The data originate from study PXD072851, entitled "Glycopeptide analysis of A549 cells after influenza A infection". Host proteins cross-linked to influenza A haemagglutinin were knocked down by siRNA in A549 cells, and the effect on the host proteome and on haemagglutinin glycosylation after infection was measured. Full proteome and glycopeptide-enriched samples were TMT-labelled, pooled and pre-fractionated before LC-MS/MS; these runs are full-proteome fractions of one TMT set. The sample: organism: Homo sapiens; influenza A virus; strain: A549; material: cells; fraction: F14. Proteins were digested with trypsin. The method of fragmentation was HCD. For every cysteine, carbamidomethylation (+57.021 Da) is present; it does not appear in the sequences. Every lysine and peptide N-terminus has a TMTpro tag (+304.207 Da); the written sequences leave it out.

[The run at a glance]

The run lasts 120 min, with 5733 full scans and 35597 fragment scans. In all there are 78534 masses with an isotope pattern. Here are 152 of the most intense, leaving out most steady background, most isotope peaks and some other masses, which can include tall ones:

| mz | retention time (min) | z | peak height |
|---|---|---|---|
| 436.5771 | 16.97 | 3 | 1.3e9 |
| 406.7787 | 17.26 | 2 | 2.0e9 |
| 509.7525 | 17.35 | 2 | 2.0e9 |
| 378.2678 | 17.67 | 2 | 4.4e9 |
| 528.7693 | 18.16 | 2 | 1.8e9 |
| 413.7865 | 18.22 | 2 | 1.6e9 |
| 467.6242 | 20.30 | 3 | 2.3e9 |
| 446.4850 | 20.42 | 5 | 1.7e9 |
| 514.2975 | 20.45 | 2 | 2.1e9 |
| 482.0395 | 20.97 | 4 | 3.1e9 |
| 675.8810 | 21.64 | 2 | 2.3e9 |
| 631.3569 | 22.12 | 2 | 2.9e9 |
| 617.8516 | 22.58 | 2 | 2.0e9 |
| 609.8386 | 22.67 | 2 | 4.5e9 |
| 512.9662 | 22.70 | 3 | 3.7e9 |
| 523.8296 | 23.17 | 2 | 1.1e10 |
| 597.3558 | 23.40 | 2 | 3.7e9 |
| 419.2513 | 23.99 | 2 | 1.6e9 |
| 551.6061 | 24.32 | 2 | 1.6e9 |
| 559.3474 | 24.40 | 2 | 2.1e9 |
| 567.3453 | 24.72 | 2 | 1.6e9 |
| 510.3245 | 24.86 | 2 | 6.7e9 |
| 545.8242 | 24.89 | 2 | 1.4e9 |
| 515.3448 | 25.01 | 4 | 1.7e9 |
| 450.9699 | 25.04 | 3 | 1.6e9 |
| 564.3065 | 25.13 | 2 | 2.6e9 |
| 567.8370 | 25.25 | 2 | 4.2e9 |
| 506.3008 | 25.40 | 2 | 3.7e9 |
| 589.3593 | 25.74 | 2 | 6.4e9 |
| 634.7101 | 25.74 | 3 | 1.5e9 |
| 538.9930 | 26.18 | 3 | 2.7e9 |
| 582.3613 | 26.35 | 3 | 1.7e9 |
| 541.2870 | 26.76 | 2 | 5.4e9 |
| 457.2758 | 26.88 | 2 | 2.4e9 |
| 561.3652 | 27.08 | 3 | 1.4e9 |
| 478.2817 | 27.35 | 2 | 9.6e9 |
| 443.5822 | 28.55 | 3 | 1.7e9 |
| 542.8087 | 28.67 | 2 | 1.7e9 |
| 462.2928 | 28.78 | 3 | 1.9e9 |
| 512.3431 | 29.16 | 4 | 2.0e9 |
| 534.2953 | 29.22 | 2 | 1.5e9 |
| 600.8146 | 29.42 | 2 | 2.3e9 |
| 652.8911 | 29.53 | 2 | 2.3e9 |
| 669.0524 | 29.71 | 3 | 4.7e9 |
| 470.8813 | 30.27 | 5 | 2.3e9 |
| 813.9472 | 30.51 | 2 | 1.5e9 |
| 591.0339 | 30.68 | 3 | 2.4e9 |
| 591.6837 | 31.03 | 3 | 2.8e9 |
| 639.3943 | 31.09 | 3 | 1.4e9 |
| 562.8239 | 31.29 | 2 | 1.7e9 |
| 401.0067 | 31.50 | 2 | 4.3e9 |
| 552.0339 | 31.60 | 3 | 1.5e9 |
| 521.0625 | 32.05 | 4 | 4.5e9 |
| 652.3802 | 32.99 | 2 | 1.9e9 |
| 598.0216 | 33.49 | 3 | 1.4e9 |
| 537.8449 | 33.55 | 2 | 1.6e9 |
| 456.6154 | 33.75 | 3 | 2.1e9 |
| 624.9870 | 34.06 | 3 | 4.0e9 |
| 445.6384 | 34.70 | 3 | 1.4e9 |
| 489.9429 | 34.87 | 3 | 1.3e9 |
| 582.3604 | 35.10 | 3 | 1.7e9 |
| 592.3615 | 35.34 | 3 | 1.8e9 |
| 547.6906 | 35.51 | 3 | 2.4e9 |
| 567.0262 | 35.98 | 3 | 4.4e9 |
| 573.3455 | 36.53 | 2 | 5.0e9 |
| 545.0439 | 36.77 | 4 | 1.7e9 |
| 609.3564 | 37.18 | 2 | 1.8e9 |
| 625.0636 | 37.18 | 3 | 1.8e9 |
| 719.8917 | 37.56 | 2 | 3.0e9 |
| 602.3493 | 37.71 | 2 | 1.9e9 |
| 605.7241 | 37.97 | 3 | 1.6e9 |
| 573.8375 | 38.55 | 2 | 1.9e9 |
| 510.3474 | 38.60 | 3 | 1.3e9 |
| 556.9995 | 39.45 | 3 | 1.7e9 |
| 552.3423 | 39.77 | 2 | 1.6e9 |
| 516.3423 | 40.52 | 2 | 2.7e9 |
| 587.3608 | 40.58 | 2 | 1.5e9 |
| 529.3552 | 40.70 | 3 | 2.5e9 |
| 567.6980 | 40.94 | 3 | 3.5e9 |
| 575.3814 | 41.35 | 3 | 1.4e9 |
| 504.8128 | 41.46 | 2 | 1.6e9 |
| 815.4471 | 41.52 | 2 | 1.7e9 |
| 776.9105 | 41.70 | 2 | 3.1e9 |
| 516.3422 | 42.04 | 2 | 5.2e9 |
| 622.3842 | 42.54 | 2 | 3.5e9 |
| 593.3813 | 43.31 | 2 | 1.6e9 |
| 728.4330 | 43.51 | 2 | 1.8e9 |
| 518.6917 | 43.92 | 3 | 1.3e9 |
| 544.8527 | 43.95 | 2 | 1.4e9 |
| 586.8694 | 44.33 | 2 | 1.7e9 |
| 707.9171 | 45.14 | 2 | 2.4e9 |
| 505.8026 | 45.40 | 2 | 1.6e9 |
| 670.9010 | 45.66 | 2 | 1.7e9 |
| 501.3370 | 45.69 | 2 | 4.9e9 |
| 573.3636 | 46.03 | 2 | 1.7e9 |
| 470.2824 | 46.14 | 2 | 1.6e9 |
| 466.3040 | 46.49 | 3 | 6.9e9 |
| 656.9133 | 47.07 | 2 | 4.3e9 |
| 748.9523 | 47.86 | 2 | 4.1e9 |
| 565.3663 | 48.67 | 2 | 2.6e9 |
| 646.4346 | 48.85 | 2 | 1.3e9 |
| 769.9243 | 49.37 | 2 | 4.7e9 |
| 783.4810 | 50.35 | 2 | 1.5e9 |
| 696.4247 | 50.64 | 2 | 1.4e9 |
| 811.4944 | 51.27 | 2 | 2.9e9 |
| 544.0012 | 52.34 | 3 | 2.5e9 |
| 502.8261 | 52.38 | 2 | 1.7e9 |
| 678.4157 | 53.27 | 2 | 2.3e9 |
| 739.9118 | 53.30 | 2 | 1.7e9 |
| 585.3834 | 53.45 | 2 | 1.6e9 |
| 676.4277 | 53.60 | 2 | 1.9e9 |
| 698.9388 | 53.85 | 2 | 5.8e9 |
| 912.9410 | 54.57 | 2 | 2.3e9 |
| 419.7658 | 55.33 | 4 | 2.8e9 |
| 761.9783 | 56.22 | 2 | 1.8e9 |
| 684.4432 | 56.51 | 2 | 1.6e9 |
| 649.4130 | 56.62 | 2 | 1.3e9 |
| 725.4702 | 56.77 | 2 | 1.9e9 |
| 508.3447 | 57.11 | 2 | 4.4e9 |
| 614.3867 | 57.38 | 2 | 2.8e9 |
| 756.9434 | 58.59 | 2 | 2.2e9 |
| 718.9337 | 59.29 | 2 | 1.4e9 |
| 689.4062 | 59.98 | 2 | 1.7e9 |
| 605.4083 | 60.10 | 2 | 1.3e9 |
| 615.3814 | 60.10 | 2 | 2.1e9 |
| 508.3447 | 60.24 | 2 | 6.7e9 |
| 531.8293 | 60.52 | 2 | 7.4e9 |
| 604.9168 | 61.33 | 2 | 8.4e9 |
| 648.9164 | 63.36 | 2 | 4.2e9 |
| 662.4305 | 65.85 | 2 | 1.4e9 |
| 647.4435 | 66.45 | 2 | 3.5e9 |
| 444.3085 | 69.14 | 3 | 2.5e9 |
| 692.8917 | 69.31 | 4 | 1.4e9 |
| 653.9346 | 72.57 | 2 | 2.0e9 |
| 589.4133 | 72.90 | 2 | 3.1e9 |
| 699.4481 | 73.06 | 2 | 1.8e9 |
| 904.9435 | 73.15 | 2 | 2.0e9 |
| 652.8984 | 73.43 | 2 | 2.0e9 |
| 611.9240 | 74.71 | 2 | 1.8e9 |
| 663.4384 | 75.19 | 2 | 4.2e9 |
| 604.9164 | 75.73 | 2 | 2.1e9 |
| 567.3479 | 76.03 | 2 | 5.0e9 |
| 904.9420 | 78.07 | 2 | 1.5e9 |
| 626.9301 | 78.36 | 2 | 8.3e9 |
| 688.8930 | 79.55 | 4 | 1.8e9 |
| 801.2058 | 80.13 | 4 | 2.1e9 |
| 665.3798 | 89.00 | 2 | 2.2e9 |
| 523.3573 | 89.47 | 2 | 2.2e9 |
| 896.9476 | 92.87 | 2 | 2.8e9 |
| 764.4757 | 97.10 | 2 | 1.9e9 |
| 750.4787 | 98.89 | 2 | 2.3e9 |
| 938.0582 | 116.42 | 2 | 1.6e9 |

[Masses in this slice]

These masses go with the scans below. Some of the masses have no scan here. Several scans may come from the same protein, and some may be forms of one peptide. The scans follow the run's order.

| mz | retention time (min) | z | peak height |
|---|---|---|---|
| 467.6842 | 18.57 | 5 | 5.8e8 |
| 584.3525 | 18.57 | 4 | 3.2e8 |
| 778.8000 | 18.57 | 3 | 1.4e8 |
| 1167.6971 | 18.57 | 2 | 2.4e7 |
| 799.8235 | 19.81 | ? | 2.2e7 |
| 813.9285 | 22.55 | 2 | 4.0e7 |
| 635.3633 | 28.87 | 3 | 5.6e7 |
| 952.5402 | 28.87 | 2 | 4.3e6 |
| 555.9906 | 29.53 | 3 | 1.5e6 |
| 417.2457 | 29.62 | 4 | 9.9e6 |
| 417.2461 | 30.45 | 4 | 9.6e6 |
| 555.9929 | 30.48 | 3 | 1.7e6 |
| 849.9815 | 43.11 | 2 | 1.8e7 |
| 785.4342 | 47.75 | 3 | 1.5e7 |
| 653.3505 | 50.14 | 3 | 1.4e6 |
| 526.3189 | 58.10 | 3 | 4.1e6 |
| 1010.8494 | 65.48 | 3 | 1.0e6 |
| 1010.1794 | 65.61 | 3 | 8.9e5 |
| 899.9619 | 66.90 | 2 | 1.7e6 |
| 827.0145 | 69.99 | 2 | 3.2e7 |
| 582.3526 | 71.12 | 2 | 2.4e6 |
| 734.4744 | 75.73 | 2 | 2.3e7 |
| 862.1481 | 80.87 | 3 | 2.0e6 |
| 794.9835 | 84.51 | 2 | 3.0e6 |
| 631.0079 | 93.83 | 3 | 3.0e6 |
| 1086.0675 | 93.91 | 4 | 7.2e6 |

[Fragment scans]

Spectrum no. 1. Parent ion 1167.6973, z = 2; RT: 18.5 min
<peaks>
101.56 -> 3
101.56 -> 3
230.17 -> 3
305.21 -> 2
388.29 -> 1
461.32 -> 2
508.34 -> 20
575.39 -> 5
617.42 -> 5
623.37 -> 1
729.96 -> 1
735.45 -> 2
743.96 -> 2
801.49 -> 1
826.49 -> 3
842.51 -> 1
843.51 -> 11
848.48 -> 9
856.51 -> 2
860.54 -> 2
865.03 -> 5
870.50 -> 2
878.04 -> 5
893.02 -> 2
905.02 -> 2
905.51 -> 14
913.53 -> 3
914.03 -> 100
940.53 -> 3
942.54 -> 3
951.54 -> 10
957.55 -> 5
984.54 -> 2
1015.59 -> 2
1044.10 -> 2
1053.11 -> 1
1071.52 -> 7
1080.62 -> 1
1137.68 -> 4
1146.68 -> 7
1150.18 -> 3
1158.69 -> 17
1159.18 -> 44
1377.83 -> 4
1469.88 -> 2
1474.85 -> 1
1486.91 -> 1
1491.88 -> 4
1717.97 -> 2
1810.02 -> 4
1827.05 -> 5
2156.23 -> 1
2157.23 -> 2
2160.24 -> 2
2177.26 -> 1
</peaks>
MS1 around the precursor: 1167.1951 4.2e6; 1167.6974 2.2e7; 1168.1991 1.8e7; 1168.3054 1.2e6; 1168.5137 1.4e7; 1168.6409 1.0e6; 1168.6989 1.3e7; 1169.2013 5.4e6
Hits:
#1 RRPENPKPQDGK - very strong
Annotation: {"305.21": "intact tag", "461.32": "b1", "508.34": "y2", "617.42": "b2", "623.37": "y3", "735.45": "b7-NH3²⁺", "743.96": "b7²⁺", "826.49": "b4-NH3", "843.51": "b4", "848.48": "y5", "856.51": "b9²⁺", "870.50": "internal PENPK", "905.02": "b10-H2O²⁺", "905.51": "b10-NH3²⁺", "914.03": "b10²⁺", "940.53": "b5-NH3", "942.54": "b11²⁺", "957.55": "b5", "1158.69": "precursor-H2O²⁺", "1159.18": "precursor-NH3²⁺", "1377.83": "y7", "1469.88": "b7-NH3", "1474.85": "y8-NH3", "1486.91": "b7", "1491.88": "y8", "1717.97": "y10", "1810.02": "b10-NH3", "1827.05": "b10"}

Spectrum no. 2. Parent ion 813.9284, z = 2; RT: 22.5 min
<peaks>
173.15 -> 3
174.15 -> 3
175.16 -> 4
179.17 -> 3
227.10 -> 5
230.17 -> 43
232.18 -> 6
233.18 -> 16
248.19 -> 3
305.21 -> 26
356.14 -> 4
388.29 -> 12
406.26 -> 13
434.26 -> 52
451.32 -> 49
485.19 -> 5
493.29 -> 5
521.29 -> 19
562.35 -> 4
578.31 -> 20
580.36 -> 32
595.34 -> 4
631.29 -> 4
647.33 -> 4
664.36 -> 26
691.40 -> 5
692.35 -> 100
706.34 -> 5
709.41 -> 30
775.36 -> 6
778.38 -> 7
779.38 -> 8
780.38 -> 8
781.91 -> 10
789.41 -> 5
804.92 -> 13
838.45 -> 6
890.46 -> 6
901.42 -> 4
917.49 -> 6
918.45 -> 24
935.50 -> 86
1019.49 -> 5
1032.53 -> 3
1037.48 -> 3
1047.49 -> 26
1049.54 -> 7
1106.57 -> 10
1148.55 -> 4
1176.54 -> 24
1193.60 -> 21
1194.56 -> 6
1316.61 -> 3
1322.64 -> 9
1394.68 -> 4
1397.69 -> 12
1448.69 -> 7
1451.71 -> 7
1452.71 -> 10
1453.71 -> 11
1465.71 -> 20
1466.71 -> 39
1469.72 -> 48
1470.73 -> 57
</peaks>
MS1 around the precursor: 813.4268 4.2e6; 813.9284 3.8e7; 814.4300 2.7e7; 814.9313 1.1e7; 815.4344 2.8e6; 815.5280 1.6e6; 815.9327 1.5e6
Hits:
#1 ESGNPEEEK - very strong
Annotation: {"227.10": "internal PE", "305.21": "intact tag", "356.14": "internal PEE", "406.26": "a1", "434.26": "b1", "451.32": "y1", "485.19": "internal PEEE", "493.29": "a2", "521.29": "b2", "562.35": "y2-H2O", "578.31": "b3", "580.36": "y2", "664.36": "a4", "691.40": "y3-H2O", "692.35": "b4", "709.41": "y3", "789.41": "b5", "804.92": "precursor-H2O²⁺", "838.45": "y4", "890.46": "a6", "901.42": "b6-NH3", "917.49": "y5-H2O", "918.45": "b6", "935.50": "y5", "1019.49": "a7", "1047.49": "b7", "1049.54": "y6", "1106.57": "y7", "1148.55": "a8", "1176.54": "b8", "1193.60": "y8"}

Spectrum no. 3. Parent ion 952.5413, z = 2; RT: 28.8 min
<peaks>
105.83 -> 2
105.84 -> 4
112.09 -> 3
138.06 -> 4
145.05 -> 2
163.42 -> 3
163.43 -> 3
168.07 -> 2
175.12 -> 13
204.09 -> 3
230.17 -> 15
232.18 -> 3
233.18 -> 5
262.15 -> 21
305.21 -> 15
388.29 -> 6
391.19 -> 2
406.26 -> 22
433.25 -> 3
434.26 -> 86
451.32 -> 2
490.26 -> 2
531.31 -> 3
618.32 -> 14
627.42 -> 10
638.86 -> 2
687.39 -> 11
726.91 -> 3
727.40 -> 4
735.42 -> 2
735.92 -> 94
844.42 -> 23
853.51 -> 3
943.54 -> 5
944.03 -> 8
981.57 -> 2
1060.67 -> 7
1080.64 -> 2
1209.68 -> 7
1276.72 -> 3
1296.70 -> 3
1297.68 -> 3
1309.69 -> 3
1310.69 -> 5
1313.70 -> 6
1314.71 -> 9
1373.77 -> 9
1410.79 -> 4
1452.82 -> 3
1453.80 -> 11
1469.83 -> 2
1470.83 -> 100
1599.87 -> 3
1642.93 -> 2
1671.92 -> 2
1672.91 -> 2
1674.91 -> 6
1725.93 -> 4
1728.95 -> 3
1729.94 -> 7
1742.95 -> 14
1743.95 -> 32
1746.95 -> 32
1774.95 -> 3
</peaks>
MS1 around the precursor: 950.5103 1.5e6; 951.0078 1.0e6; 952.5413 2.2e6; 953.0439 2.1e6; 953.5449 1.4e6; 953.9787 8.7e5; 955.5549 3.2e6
Hits:
#1 EPPKPEQVESR - very strong
Annotation: {"112.09": "imm(R-NH3)", "175.12": "y1", "262.15": "y2", "305.21": "intact tag", "391.19": "y3", "406.26": "a1", "434.26": "b1", "490.26": "y4", "531.31": "b2", "618.32": "y5", "627.42": "internal PPK", "638.86": "y8²⁺", "687.39": "y9²⁺", "726.91": "y10-H2O²⁺", "727.40": "y10-NH3²⁺", "735.92": "y10²⁺", "844.42": "y7", "853.51": "internal PPKPE", "943.54": "precursor-H2O²⁺", "944.03": "precursor-NH3²⁺", "981.57": "internal PPKPEQ", "1060.67": "b4", "1276.72": "y8", "1373.77": "y9", "1452.82": "y10-H2O", "1453.80": "y10-NH3", "1470.83": "y10", "1642.93": "b9"}

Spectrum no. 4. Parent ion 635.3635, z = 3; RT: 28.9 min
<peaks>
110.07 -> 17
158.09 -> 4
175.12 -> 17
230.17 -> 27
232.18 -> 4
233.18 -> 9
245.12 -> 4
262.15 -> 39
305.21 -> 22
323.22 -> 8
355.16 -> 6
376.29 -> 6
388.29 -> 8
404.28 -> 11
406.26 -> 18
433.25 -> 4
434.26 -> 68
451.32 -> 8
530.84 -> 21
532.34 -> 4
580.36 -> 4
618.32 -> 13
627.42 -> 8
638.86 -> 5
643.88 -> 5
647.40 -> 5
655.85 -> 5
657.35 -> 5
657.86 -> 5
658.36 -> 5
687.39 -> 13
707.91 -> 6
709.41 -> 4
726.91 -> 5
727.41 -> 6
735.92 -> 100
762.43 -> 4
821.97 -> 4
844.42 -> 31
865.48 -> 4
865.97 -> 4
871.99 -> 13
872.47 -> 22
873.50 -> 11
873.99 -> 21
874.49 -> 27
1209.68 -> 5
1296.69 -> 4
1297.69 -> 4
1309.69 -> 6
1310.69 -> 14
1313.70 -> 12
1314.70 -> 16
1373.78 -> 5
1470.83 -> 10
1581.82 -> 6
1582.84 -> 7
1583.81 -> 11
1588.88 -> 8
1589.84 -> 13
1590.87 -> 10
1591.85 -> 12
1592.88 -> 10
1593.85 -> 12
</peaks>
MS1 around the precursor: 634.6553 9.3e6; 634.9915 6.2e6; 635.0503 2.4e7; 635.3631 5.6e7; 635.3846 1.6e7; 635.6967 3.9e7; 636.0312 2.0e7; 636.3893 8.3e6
The same neutral mass as scan 3, at another charge and at about the same time. Shared peaks include scan 3's y2, y5, y7, y8²⁺, y9, y9²⁺, y10 and y10²⁺.
Hits:
#1 EPPKPEQVESR - very strong
Annotation: {"158.09": "y1-NH3", "175.12": "y1", "245.12": "y2-NH3", "262.15": "y2", "305.21": "intact tag", "355.16": "internal PEQ", "406.26": "a1", "434.26": "b1", "530.84": "b4²⁺", "618.32": "y5", "627.42": "internal PPK", "638.86": "y8²⁺", "643.88": "b6²⁺", "687.39": "y9²⁺", "707.91": "b7²⁺", "726.91": "y10-H2O²⁺", "727.41": "y10-NH3²⁺", "735.92": "y10²⁺", "821.97": "b9²⁺", "844.42": "y7", "865.48": "b10²⁺", "1373.78": "y9", "1470.83": "y10"}

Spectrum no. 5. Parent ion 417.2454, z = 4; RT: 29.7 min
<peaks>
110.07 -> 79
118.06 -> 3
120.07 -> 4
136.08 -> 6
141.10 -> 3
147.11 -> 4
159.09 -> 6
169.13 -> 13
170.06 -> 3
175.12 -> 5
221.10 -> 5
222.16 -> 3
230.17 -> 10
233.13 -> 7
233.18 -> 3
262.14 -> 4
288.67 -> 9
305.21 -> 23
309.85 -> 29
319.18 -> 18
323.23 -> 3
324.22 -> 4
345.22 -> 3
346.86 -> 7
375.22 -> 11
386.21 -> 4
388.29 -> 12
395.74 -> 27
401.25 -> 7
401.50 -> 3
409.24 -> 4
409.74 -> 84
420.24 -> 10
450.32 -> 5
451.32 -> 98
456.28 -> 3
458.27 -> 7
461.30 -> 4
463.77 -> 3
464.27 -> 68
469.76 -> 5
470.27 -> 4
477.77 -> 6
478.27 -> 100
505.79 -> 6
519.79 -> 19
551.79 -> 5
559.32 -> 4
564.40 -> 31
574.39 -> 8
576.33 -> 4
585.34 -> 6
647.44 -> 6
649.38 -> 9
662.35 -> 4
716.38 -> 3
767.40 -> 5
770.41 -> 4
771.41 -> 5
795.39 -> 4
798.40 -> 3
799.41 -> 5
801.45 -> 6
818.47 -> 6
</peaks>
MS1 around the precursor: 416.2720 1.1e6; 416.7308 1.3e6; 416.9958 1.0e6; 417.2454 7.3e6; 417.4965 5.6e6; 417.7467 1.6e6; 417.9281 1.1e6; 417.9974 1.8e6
Hits:
#1 DRLEHM(ox)LK - very strong
Annotation: {"110.07": "imm(H)", "288.67": "b2²⁺", "305.21": "intact tag", "319.18": "b5³⁺", "345.22": "b3²⁺", "401.25": "precursor-CH4SO⁴⁺", "401.50": "precursor-CH4SO⁴⁺ isotope", "409.74": "b4²⁺", "420.24": "b1", "451.32": "y1", "469.76": "b5-NH3²⁺", "478.27": "b5²⁺", "551.79": "b6²⁺", "559.32": "b2-NH3", "564.40": "y2", "647.44": "y3-CH4SO", "801.45": "b4-NH3", "818.47": "b4"}

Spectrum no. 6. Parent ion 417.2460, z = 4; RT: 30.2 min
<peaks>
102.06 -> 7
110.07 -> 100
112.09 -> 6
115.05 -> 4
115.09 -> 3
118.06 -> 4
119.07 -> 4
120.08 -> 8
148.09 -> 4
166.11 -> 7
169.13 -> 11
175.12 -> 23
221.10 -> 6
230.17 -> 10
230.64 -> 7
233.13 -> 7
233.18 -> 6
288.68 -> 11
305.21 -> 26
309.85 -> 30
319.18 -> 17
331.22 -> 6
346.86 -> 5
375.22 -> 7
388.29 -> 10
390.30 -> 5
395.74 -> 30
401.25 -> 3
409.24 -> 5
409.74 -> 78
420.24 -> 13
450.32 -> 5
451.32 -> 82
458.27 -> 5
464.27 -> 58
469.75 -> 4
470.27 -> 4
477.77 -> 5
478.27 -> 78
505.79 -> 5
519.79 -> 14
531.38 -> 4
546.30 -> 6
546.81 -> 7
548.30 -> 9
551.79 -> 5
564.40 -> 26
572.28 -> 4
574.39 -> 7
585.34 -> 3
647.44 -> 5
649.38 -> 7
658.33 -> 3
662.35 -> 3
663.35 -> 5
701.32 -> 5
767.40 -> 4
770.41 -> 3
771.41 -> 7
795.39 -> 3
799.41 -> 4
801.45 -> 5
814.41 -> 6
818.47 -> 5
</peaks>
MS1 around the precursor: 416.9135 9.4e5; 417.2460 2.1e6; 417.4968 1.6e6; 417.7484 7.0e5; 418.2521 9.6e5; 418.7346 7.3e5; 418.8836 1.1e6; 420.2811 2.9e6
The same precursor as scan 5. The peaks in common include scan 5's b2²⁺, b4, b4²⁺, b5²⁺, b5³⁺, b6²⁺, y1 and y2.
Hits:
#1 DRLEHM(ox)LK - very strong
Annotation: {"102.06": "imm(E)", "110.07": "imm(H)", "112.09": "imm(R-NH3)", "288.68": "b2²⁺", "305.21": "intact tag", "319.18": "b5³⁺", "401.25": "precursor-CH4SO⁴⁺", "409.74": "b4²⁺", "420.24": "b1", "451.32": "y1", "469.75": "b5-NH3²⁺", "478.27": "b5²⁺", "551.79": "b6²⁺", "564.40": "y2", "647.44": "y3-CH4SO", "801.45": "b4-NH3", "818.47": "b4"}

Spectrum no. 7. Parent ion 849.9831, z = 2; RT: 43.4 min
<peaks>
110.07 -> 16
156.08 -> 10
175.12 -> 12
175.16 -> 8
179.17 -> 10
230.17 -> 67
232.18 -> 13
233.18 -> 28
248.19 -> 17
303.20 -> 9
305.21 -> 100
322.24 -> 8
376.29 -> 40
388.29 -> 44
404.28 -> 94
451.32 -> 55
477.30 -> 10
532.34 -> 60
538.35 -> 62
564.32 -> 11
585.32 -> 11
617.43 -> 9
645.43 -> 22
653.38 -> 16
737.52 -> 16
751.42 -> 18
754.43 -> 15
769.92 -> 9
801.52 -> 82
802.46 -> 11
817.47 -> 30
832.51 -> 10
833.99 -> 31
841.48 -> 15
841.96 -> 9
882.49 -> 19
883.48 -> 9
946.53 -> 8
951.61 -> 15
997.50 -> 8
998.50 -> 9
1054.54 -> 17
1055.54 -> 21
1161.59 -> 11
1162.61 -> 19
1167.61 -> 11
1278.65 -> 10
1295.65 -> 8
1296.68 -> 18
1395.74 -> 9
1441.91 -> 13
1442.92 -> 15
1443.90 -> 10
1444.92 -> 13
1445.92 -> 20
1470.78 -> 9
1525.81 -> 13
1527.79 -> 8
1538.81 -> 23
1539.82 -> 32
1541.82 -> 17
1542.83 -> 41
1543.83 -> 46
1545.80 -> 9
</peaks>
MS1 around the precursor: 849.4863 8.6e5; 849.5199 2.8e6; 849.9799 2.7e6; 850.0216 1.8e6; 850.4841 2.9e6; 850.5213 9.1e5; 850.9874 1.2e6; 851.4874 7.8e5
Hits:
#1 VQLGDQTDSK - very strong
Annotation: {"305.21": "intact tag", "376.29": "a1", "404.28": "b1", "451.32": "y1", "532.34": "b2", "538.35": "y2", "617.43": "a3", "645.43": "b3", "653.38": "y3", "754.43": "y4", "817.47": "b5", "882.49": "y5", "997.50": "y6", "998.50": "y6 isotope", "1054.54": "y7", "1055.54": "y7 isotope", "1167.61": "y8", "1278.65": "y9-NH3"}

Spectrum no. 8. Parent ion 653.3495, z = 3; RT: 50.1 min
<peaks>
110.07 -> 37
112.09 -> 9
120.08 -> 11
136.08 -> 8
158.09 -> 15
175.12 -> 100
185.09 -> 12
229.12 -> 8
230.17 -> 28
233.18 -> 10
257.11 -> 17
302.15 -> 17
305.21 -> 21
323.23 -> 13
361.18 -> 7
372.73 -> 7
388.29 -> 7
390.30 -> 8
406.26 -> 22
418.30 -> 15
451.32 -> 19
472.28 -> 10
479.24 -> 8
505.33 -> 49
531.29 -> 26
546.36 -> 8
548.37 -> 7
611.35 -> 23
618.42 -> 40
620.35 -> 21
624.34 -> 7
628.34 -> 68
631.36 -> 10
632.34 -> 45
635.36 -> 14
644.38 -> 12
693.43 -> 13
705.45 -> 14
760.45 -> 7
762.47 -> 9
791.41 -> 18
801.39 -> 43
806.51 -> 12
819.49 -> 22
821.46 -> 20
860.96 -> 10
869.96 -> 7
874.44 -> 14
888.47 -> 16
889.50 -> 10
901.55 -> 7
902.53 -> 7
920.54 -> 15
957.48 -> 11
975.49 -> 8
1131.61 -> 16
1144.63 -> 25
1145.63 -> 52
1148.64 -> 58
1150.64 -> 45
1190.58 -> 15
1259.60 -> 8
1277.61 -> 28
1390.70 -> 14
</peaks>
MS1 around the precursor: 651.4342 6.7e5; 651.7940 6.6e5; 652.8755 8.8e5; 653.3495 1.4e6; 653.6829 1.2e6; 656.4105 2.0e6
Hits: unknown

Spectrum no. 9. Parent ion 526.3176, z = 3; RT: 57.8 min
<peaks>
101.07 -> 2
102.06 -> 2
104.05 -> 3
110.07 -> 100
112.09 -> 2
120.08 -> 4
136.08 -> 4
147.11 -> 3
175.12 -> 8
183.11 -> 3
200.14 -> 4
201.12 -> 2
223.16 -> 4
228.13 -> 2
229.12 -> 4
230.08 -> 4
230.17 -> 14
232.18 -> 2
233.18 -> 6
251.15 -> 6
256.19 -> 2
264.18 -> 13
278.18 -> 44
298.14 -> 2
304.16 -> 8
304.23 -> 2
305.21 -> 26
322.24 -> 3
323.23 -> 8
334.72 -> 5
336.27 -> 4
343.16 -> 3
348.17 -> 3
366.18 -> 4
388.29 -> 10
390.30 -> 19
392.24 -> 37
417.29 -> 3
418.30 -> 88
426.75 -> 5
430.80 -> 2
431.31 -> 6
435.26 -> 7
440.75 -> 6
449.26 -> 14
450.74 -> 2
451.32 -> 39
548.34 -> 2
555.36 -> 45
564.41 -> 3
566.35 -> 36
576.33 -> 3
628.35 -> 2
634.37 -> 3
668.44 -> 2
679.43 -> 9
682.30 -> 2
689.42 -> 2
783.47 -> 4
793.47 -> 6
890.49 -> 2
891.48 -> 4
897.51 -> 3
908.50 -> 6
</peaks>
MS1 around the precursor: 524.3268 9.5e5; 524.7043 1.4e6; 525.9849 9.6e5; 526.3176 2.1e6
Hits:
#1 IHLDNLDK selected as M+1 - very strong
Annotation: {"110.07": "imm(H)", "200.14": "internal NL-CO", "201.12": "internal LD-CO", "223.16": "internal HL-CO", "228.13": "internal NL", "229.12": "internal LD", "230.08": "internal DN", "251.15": "internal HL", "278.18": "b2²⁺", "305.21": "intact tag", "334.72": "b3²⁺", "343.16": "internal LDN", "366.18": "internal HLD", "390.30": "a1", "392.24": "b4²⁺", "418.30": "b1", "440.75": "b5-NH3²⁺", "449.26": "b5²⁺", "451.32": "y1", "548.34": "y2-H2O", "555.36": "b2", "566.35": "y2", "668.44": "b3", "679.43": "y3", "783.47": "b4", "793.47": "y4", "890.49": "y5-H2O", "891.48": "y5-NH3", "897.51": "b5", "908.50": "y5"}

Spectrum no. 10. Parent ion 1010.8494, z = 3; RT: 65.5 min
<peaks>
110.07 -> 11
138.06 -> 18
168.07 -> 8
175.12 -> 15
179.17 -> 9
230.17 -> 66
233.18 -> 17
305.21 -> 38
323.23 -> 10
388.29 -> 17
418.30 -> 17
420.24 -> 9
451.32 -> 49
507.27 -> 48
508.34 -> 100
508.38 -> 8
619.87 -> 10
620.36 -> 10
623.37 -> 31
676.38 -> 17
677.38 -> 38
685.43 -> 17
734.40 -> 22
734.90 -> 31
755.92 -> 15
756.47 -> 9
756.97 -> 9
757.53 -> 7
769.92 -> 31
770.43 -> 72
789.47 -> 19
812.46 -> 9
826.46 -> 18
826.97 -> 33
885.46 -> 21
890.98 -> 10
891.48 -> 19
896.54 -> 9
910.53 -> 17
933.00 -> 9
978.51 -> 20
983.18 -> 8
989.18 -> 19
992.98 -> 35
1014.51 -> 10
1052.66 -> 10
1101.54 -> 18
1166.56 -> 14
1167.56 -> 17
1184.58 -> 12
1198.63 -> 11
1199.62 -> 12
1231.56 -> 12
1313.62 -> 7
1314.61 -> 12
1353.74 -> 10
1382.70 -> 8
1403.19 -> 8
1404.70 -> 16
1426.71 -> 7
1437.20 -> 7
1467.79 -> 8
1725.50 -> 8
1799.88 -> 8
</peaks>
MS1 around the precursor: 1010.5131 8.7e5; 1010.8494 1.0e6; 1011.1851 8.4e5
Hits:
#1 SDIKGEDNAIEM(ox)SEDFDGK selected as M+2 - very strong
Annotation: {"305.21": "intact tag", "451.32": "y1", "507.27": "b2", "508.34": "y2", "619.87": "b6²⁺", "620.36": "b3", "623.37": "y3", "677.38": "b7²⁺", "734.40": "b8²⁺", "734.90": "b8²⁺ isotope", "769.92": "b9²⁺", "826.46": "b10²⁺", "826.97": "b10²⁺ isotope", "885.46": "y5", "890.98": "b11²⁺", "891.48": "b11²⁺ isotope", "1014.51": "y6", "1052.66": "b4", "1101.54": "y7", "1184.58": "y8-CH4SO", "1231.56": "y8-NH3", "1313.62": "y9-CH4SO", "1314.61": "y9-CH4SO isotope", "1353.74": "b7", "1467.79": "b8"}

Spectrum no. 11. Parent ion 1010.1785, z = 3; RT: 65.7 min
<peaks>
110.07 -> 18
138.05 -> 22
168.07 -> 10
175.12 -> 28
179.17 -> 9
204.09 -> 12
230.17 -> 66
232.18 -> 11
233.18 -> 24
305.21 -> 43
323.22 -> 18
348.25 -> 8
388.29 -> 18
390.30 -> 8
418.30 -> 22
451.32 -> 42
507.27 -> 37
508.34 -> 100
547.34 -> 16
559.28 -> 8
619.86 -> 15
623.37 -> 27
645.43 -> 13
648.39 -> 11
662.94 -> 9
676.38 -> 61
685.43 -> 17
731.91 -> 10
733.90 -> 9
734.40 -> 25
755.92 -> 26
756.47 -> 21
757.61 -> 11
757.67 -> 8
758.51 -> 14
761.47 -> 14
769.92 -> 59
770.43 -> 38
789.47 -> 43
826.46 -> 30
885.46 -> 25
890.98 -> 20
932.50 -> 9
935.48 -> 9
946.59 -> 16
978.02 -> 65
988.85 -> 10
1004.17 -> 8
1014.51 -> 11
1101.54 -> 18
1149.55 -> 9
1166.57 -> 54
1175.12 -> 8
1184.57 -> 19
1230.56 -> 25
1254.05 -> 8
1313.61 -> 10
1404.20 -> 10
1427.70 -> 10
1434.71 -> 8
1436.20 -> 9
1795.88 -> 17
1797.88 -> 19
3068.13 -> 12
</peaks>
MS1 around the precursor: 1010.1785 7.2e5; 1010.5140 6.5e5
Hits:
#1 SDIKGEDNAIEM(ox)SEDFDGK - very strong
Annotation: {"305.21": "intact tag", "451.32": "y1", "507.27": "b2", "508.34": "y2", "619.86": "b6²⁺", "623.37": "y3", "734.40": "b8²⁺", "769.92": "b9²⁺", "770.43": "y4", "826.46": "b10²⁺", "885.46": "y5", "890.98": "b11²⁺", "988.85": "precursor-CH4SO³⁺", "1004.17": "precursor-H2O³⁺", "1014.51": "y6", "1101.54": "y7", "1184.57": "y8-CH4SO", "1230.56": "y8-H2O", "1313.61": "y9-CH4SO"}

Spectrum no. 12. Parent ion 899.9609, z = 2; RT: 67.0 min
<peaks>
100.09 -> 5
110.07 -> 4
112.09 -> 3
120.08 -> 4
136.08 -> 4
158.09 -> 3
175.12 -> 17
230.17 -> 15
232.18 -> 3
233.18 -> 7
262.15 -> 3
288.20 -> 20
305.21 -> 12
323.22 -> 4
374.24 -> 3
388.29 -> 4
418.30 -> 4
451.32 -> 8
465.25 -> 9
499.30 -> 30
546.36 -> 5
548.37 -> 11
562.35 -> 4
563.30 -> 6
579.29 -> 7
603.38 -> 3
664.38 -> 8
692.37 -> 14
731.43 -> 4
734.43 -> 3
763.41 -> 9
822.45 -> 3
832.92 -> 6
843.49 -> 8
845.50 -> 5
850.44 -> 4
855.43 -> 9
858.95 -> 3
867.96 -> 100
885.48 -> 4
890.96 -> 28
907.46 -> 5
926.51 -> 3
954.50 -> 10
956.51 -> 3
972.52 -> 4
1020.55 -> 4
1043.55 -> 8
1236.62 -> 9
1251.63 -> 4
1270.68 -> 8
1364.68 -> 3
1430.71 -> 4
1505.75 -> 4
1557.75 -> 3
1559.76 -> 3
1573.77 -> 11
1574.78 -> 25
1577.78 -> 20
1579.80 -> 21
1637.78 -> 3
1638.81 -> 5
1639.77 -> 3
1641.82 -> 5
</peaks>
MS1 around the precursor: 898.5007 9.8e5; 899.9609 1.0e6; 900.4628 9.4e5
Hits:
#1 CGGIASGLTDQLM(ox)R - very strong
Annotation: {"112.09": "imm(R-NH3)", "158.09": "y1-NH3", "175.12": "y1", "305.21": "intact tag", "465.25": "b1", "499.30": "y4-CH4SO", "563.30": "y4", "579.29": "b3", "664.38": "a4", "692.37": "b4", "763.41": "b5", "822.45": "a6", "850.44": "b6", "867.96": "precursor-CH4SO²⁺", "885.48": "y8-CH4SO", "890.96": "precursor-H2O²⁺", "907.46": "b7", "972.52": "y9-CH4SO", "1020.55": "b8", "1043.55": "y10-CH4SO", "1236.62": "b10", "1270.68": "y13-CH4SO", "1364.68": "b11"}

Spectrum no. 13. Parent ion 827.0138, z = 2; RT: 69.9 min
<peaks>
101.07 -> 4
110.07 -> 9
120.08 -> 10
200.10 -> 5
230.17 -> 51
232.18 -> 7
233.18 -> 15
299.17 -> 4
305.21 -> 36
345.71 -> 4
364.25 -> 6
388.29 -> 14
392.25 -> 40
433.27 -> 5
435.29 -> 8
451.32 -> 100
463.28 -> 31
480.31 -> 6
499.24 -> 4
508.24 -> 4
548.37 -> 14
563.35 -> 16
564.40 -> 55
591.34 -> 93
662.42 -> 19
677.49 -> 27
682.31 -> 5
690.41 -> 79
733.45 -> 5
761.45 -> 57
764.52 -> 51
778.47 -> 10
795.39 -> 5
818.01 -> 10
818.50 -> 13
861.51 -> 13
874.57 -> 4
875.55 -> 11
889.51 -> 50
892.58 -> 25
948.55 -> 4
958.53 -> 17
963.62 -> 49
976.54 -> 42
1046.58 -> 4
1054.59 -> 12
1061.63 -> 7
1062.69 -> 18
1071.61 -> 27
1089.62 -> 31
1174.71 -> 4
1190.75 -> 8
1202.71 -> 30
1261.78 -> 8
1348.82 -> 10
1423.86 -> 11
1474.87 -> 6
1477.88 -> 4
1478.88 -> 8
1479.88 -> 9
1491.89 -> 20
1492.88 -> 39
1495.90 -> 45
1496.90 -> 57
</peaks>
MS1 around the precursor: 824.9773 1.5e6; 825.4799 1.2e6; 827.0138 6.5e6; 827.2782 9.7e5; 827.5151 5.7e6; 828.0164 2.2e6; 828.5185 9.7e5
Hits:
#1 SAQVAQSLLK - very strong
Annotation: {"101.07": "imm(Q)", "200.10": "internal AQ", "299.17": "internal AQV", "305.21": "intact tag", "364.25": "a1", "392.25": "b1", "435.29": "a2", "451.32": "y1", "463.28": "b2", "563.35": "a3", "564.40": "y2", "591.34": "b3", "662.42": "a4", "677.49": "y3", "690.41": "b4", "733.45": "a5", "761.45": "b5", "764.52": "y4", "818.01": "precursor-H2O²⁺", "818.50": "precursor-NH3²⁺", "861.51": "a6", "874.57": "y5-H2O", "875.55": "y5-NH3", "889.51": "b6", "892.58": "y5", "948.55": "a7", "958.53": "b7-H2O", "963.62": "y6", "976.54": "b7", "1061.63": "a8", "1062.69": "y7", "1071.61": "b8-H2O", "1089.62": "b8", "1174.71": "a9", "1190.75": "y8", "1202.71": "b9", "1261.78": "y9"}

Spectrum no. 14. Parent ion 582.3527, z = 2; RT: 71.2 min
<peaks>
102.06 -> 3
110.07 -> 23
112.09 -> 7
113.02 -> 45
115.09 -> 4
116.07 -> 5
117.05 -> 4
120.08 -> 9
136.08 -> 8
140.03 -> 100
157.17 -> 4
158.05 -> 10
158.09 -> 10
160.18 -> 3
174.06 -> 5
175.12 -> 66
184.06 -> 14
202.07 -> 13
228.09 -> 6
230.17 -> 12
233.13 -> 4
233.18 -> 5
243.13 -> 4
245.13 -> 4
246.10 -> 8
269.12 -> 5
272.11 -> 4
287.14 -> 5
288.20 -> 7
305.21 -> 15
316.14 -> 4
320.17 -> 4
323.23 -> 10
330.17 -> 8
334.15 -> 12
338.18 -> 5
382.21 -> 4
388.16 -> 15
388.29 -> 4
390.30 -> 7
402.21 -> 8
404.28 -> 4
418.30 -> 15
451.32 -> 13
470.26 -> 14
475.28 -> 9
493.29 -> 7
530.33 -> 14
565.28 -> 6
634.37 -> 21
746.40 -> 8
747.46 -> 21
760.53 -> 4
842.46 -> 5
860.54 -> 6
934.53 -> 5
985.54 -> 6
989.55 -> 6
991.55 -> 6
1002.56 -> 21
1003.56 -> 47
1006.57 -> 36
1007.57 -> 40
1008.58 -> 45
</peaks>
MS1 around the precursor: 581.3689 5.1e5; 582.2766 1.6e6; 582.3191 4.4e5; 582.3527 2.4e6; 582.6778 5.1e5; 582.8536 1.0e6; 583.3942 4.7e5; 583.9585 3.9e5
Hits:
#1 ISELLER - weak
#2 ISELIER - very weak
#3 LSEIIER - very weak
Annotation, assuming the first: {"102.06": "imm(E)", "112.09": "imm(R-NH3)", "158.09": "y1-NH3", "175.12": "y1", "287.14": "y2-NH3", "305.21": "intact tag", "330.17": "internal SEL", "390.30": "a1", "418.30": "b1", "530.33": "y4", "634.37": "b3", "746.40": "y6", "747.46": "b4", "860.54": "b5"}

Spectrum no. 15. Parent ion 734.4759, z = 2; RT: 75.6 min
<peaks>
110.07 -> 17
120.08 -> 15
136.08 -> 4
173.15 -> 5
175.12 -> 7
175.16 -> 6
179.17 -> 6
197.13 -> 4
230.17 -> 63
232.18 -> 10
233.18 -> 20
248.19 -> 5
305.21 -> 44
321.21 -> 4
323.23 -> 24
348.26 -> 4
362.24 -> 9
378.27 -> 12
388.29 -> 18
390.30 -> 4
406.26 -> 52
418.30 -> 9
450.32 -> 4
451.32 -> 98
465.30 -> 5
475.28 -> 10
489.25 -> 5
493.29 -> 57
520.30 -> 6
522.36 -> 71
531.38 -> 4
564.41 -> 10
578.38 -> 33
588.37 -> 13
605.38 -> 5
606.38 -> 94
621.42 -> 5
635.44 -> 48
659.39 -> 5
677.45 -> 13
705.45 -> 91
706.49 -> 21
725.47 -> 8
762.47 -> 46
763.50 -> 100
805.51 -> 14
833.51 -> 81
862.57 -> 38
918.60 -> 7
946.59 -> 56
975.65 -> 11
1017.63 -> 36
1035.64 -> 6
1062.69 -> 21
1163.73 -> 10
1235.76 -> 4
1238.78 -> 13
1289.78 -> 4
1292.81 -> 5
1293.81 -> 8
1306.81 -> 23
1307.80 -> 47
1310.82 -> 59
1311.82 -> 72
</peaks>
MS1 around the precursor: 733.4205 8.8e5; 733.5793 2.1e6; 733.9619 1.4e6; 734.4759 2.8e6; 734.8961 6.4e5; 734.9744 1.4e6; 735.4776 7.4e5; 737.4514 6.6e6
Hits:
#1 TSLVGALAK - very strong
Annotation: {"305.21": "intact tag", "378.27": "a1", "406.26": "b1", "451.32": "y1", "465.30": "a2", "475.28": "b2-H2O", "493.29": "b2", "522.36": "y2", "578.38": "a3", "588.37": "b3-H2O", "606.38": "b3", "635.44": "y3", "705.45": "b4", "725.47": "precursor-H2O²⁺", "762.47": "b5", "763.50": "y5", "805.51": "a6", "833.51": "b6", "862.57": "y6", "918.60": "a7", "946.59": "b7", "975.65": "y7", "1017.63": "b8", "1062.69": "y8"}

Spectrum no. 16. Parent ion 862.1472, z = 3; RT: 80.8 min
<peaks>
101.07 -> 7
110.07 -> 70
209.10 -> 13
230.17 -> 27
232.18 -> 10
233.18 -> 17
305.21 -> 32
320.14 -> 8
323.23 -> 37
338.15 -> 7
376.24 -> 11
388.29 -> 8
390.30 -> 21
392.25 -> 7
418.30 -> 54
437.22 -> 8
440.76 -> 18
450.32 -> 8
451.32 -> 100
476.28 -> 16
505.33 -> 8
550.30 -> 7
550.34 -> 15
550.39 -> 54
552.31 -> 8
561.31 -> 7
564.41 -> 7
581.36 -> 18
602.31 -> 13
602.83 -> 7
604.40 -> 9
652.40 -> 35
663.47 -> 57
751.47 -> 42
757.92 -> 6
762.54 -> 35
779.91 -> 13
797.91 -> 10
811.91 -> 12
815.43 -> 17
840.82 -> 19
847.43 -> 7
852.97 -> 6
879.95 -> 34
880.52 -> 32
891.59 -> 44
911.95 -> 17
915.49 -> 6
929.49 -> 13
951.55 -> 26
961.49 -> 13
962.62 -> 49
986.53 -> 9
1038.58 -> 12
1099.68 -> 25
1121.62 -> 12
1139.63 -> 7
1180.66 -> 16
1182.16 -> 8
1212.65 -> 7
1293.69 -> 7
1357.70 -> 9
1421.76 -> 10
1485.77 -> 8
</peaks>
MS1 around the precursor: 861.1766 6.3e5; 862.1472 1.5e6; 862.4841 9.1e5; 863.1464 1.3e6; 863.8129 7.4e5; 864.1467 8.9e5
Hits:
#1 IYAVEASTM(ox)AQHAEVLVK - very strong
Annotation: {"101.07": "imm(Q)", "110.07": "imm(H)", "209.10": "internal HA", "305.21": "intact tag", "320.14": "internal HAE-H2O", "338.15": "internal HAE", "390.30": "a1", "418.30": "b1", "437.22": "internal HAEV", "451.32": "y1", "550.34": "y7²⁺", "550.39": "y2", "581.36": "b2", "652.40": "b3", "663.47": "y3", "751.47": "b4", "762.54": "y4", "811.91": "b12²⁺", "840.82": "precursor-CH4SO³⁺", "847.43": "b13²⁺", "852.97": "y13²⁺", "880.52": "b5", "891.59": "y5", "911.95": "b14²⁺", "951.55": "b6", "961.49": "b15²⁺", "962.62": "y6", "1038.58": "b7", "1099.68": "y7", "1121.62": "b8-H2O", "1139.63": "b8", "1357.70": "b10", "1421.76": "b11-CH4SO", "1485.77": "b11"}

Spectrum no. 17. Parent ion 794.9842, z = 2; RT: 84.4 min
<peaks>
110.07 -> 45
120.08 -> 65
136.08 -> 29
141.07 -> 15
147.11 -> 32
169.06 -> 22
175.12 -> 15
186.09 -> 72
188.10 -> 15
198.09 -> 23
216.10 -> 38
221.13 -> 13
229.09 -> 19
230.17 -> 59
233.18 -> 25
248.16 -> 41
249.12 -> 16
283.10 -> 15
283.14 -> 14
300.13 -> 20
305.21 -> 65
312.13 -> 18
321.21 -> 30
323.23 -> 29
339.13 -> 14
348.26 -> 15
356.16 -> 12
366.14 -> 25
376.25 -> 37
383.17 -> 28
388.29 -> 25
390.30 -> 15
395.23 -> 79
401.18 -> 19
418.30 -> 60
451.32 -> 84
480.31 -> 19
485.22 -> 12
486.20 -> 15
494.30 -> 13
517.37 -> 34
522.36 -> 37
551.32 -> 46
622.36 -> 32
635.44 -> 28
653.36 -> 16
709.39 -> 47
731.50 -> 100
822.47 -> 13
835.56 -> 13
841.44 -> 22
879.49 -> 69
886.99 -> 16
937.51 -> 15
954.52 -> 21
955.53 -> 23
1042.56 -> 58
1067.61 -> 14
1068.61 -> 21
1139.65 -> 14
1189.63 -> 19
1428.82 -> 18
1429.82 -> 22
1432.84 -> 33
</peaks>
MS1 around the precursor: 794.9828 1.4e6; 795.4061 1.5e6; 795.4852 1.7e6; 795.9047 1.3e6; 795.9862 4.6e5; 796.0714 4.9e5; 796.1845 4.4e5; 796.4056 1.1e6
Hits:
#1 ASW(kyn)TSILAK - strong
Annotation: {"305.21": "intact tag", "348.26": "a1", "376.25": "b1", "451.32": "y1", "522.36": "y2", "635.44": "y3", "653.36": "b3", "731.50": "y4-NH3", "835.56": "y5", "841.44": "b5", "954.52": "b6", "955.53": "b6 isotope", "1067.61": "b7"}

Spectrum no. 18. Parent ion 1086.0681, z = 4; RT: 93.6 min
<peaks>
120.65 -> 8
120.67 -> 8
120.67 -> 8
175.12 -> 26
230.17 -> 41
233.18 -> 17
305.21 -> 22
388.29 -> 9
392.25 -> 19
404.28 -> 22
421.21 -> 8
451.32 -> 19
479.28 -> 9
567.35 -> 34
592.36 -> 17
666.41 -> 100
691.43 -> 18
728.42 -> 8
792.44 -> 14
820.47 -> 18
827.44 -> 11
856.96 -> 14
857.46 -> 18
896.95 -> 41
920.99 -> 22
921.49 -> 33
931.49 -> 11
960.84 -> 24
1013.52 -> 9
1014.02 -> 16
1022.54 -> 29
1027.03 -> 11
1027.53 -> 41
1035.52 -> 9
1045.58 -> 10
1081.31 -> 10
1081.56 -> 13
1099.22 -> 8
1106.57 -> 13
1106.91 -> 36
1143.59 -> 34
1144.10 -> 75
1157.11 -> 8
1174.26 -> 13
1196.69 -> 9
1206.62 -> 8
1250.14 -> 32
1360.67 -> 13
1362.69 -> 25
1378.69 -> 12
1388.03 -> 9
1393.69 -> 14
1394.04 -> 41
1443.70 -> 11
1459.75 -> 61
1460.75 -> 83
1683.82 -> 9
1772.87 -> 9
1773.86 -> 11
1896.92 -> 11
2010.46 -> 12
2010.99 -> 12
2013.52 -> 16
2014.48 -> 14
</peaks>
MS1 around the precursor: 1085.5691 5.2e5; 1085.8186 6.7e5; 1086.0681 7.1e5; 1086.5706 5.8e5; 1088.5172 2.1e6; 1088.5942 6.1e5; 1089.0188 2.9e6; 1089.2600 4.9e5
Hits:
#1 SSLVESDKEEQPDFLPRPTDGAASELSSIQNLNR selected as M+3 - strong
Annotation: {"175.12": "y1", "305.21": "intact tag", "392.25": "b1", "479.28": "b2", "592.36": "b3", "691.43": "b4", "792.44": "b9²⁺", "820.47": "b5", "827.44": "y7-NH3", "856.96": "b10²⁺", "857.46": "b10²⁺ isotope", "920.99": "b11²⁺", "921.49": "b11²⁺ isotope", "931.49": "y8", "1013.52": "y19²⁺", "1014.02": "y19²⁺ isotope", "1022.54": "b7", "1027.03": "b13²⁺", "1027.53": "b13²⁺ isotope", "1143.59": "y21²⁺", "1144.10": "y21²⁺ isotope", "1157.11": "b15²⁺", "1459.75": "y14", "1460.75": "y14 isotope", "1772.87": "y17"}

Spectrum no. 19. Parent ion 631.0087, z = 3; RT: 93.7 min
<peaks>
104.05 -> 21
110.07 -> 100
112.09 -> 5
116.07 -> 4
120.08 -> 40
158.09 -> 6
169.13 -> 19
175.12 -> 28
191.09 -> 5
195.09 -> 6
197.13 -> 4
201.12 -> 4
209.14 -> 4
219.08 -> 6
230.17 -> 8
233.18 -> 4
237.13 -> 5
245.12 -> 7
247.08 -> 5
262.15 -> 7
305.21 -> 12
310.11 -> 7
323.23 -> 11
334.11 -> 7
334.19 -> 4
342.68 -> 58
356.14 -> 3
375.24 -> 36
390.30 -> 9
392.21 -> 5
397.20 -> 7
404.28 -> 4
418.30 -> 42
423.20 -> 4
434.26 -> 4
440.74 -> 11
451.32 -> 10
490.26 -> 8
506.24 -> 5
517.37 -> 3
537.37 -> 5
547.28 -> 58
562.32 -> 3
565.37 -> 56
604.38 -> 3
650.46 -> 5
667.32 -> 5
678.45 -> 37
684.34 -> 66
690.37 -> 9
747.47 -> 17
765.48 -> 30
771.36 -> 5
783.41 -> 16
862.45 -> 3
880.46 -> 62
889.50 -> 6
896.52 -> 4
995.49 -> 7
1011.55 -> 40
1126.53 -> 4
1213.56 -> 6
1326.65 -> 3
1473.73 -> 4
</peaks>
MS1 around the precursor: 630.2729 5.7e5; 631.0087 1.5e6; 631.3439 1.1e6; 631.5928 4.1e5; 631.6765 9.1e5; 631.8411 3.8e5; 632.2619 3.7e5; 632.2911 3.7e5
Hits:
#1 LFLSMDPVHGDISR - very strong
Annotation: {"104.05": "imm(M)", "110.07": "imm(H)", "112.09": "imm(R-NH3)", "120.08": "imm(F)", "158.09": "y1-NH3", "169.13": "internal PV-CO", "175.12": "y1", "191.09": "internal SM-CO", "195.09": "internal HG", "197.13": "internal PV", "201.12": "internal LS", "209.14": "internal VH-CO", "219.08": "internal SM", "237.13": "internal VH", "245.12": "y2-NH3", "247.08": "internal MD", "262.15": "y2", "305.21": "intact tag", "310.11": "internal HGD", "334.11": "internal SMD", "334.19": "internal PVH", "342.68": "y6²⁺", "375.24": "y3", "390.30": "a1", "392.21": "y7²⁺", "418.30": "b1", "423.20": "internal HGDI", "440.74": "y8²⁺", "490.26": "y4", "506.24": "internal PVHGD", "537.37": "a2", "547.28": "y5", "565.37": "b2", "650.46": "a3", "667.32": "y6-NH3", "678.45": "b3", "684.34": "y6", "747.47": "b4-H2O", "765.48": "b4", "783.41": "y7", "862.45": "y8-H2O", "880.46": "y8", "896.52": "b5", "995.49": "y9", "1011.55": "b6", "1126.53": "y10", "1213.56": "y11", "1326.65": "y12", "1473.73": "y13"}

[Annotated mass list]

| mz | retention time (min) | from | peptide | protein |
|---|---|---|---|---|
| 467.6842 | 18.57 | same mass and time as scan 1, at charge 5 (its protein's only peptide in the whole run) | RRPENPKPQDGK | YBX1 (rests on one peptide) |
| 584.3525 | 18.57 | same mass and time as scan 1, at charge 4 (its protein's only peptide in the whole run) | RRPENPKPQDGK | YBX1 (rests on one peptide) |
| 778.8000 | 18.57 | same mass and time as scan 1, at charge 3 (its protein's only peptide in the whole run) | RRPENPKPQDGK | YBX1 (rests on one peptide) |
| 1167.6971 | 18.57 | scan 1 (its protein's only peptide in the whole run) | RRPENPKPQDGK | YBX1 (rests on one peptide) |
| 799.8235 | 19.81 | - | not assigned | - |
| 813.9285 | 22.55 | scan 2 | ESGNPEEEK | MDN1 |
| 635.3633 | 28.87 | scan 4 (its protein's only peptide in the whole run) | EPPKPEQVESR | PLIN3 (rests on one peptide) |
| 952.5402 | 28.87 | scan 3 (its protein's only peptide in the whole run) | EPPKPEQVESR | PLIN3 (rests on one peptide) |
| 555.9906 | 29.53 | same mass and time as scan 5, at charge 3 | DRLEHM(ox)LK | NARS2 |
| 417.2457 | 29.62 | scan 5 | DRLEHM(ox)LK | NARS2 |
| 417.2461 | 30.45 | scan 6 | DRLEHM(ox)LK | NARS2 |
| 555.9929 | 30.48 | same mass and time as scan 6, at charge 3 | DRLEHM(ox)LK | NARS2 |
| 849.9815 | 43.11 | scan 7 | VQLGDQTDSK | MDN1 |
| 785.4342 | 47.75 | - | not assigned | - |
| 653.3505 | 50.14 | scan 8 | not assigned | - |
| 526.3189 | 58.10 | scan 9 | IHLDNLDK selected as M+1 | MDN1 |
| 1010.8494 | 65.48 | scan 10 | SDIKGEDNAIEM(ox)SEDFDGK selected as M+2 | MDN1 |
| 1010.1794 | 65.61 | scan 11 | SDIKGEDNAIEM(ox)SEDFDGK | MDN1 |
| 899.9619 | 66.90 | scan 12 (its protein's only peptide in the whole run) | CGGIASGLTDQLM(ox)R | TIAL1 (rests on one peptide) |
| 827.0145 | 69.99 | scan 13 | SAQVAQSLLK | MDN1 |
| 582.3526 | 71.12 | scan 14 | ISELLER (I or L uncertain) | MDN1 (or a close relative) |
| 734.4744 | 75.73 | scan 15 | TSLVGALAK | MDN1 |
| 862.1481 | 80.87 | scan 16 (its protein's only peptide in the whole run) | IYAVEASTM(ox)AQHAEVLVK | CARM1 (rests on one peptide) |
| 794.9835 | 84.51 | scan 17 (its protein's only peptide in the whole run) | ASW(kyn)TSILAK | TBC1D13 (rests on one peptide) |
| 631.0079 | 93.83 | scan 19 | LFLSMDPVHGDISR | MDN1 |
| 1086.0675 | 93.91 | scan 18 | SSLVESDKEEQPDFLPRPTDGAASELSSIQNLNR selected as M+3 | MDN1 |

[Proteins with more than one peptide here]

- Scans 2, 7, 9, 10, 11, 13, 14, 15, 18 and 19: 9 peptides of Midasin (MDN1, Q9NU22). These scans cover residues 357-366, 471-478, 1760-1768, 2288-2301, 3361-3370, 3987-4020, 4578-4584, 4718-4736 and 5299-5307 of its 5596 residues. 1 of the peptides could also come from a close relative.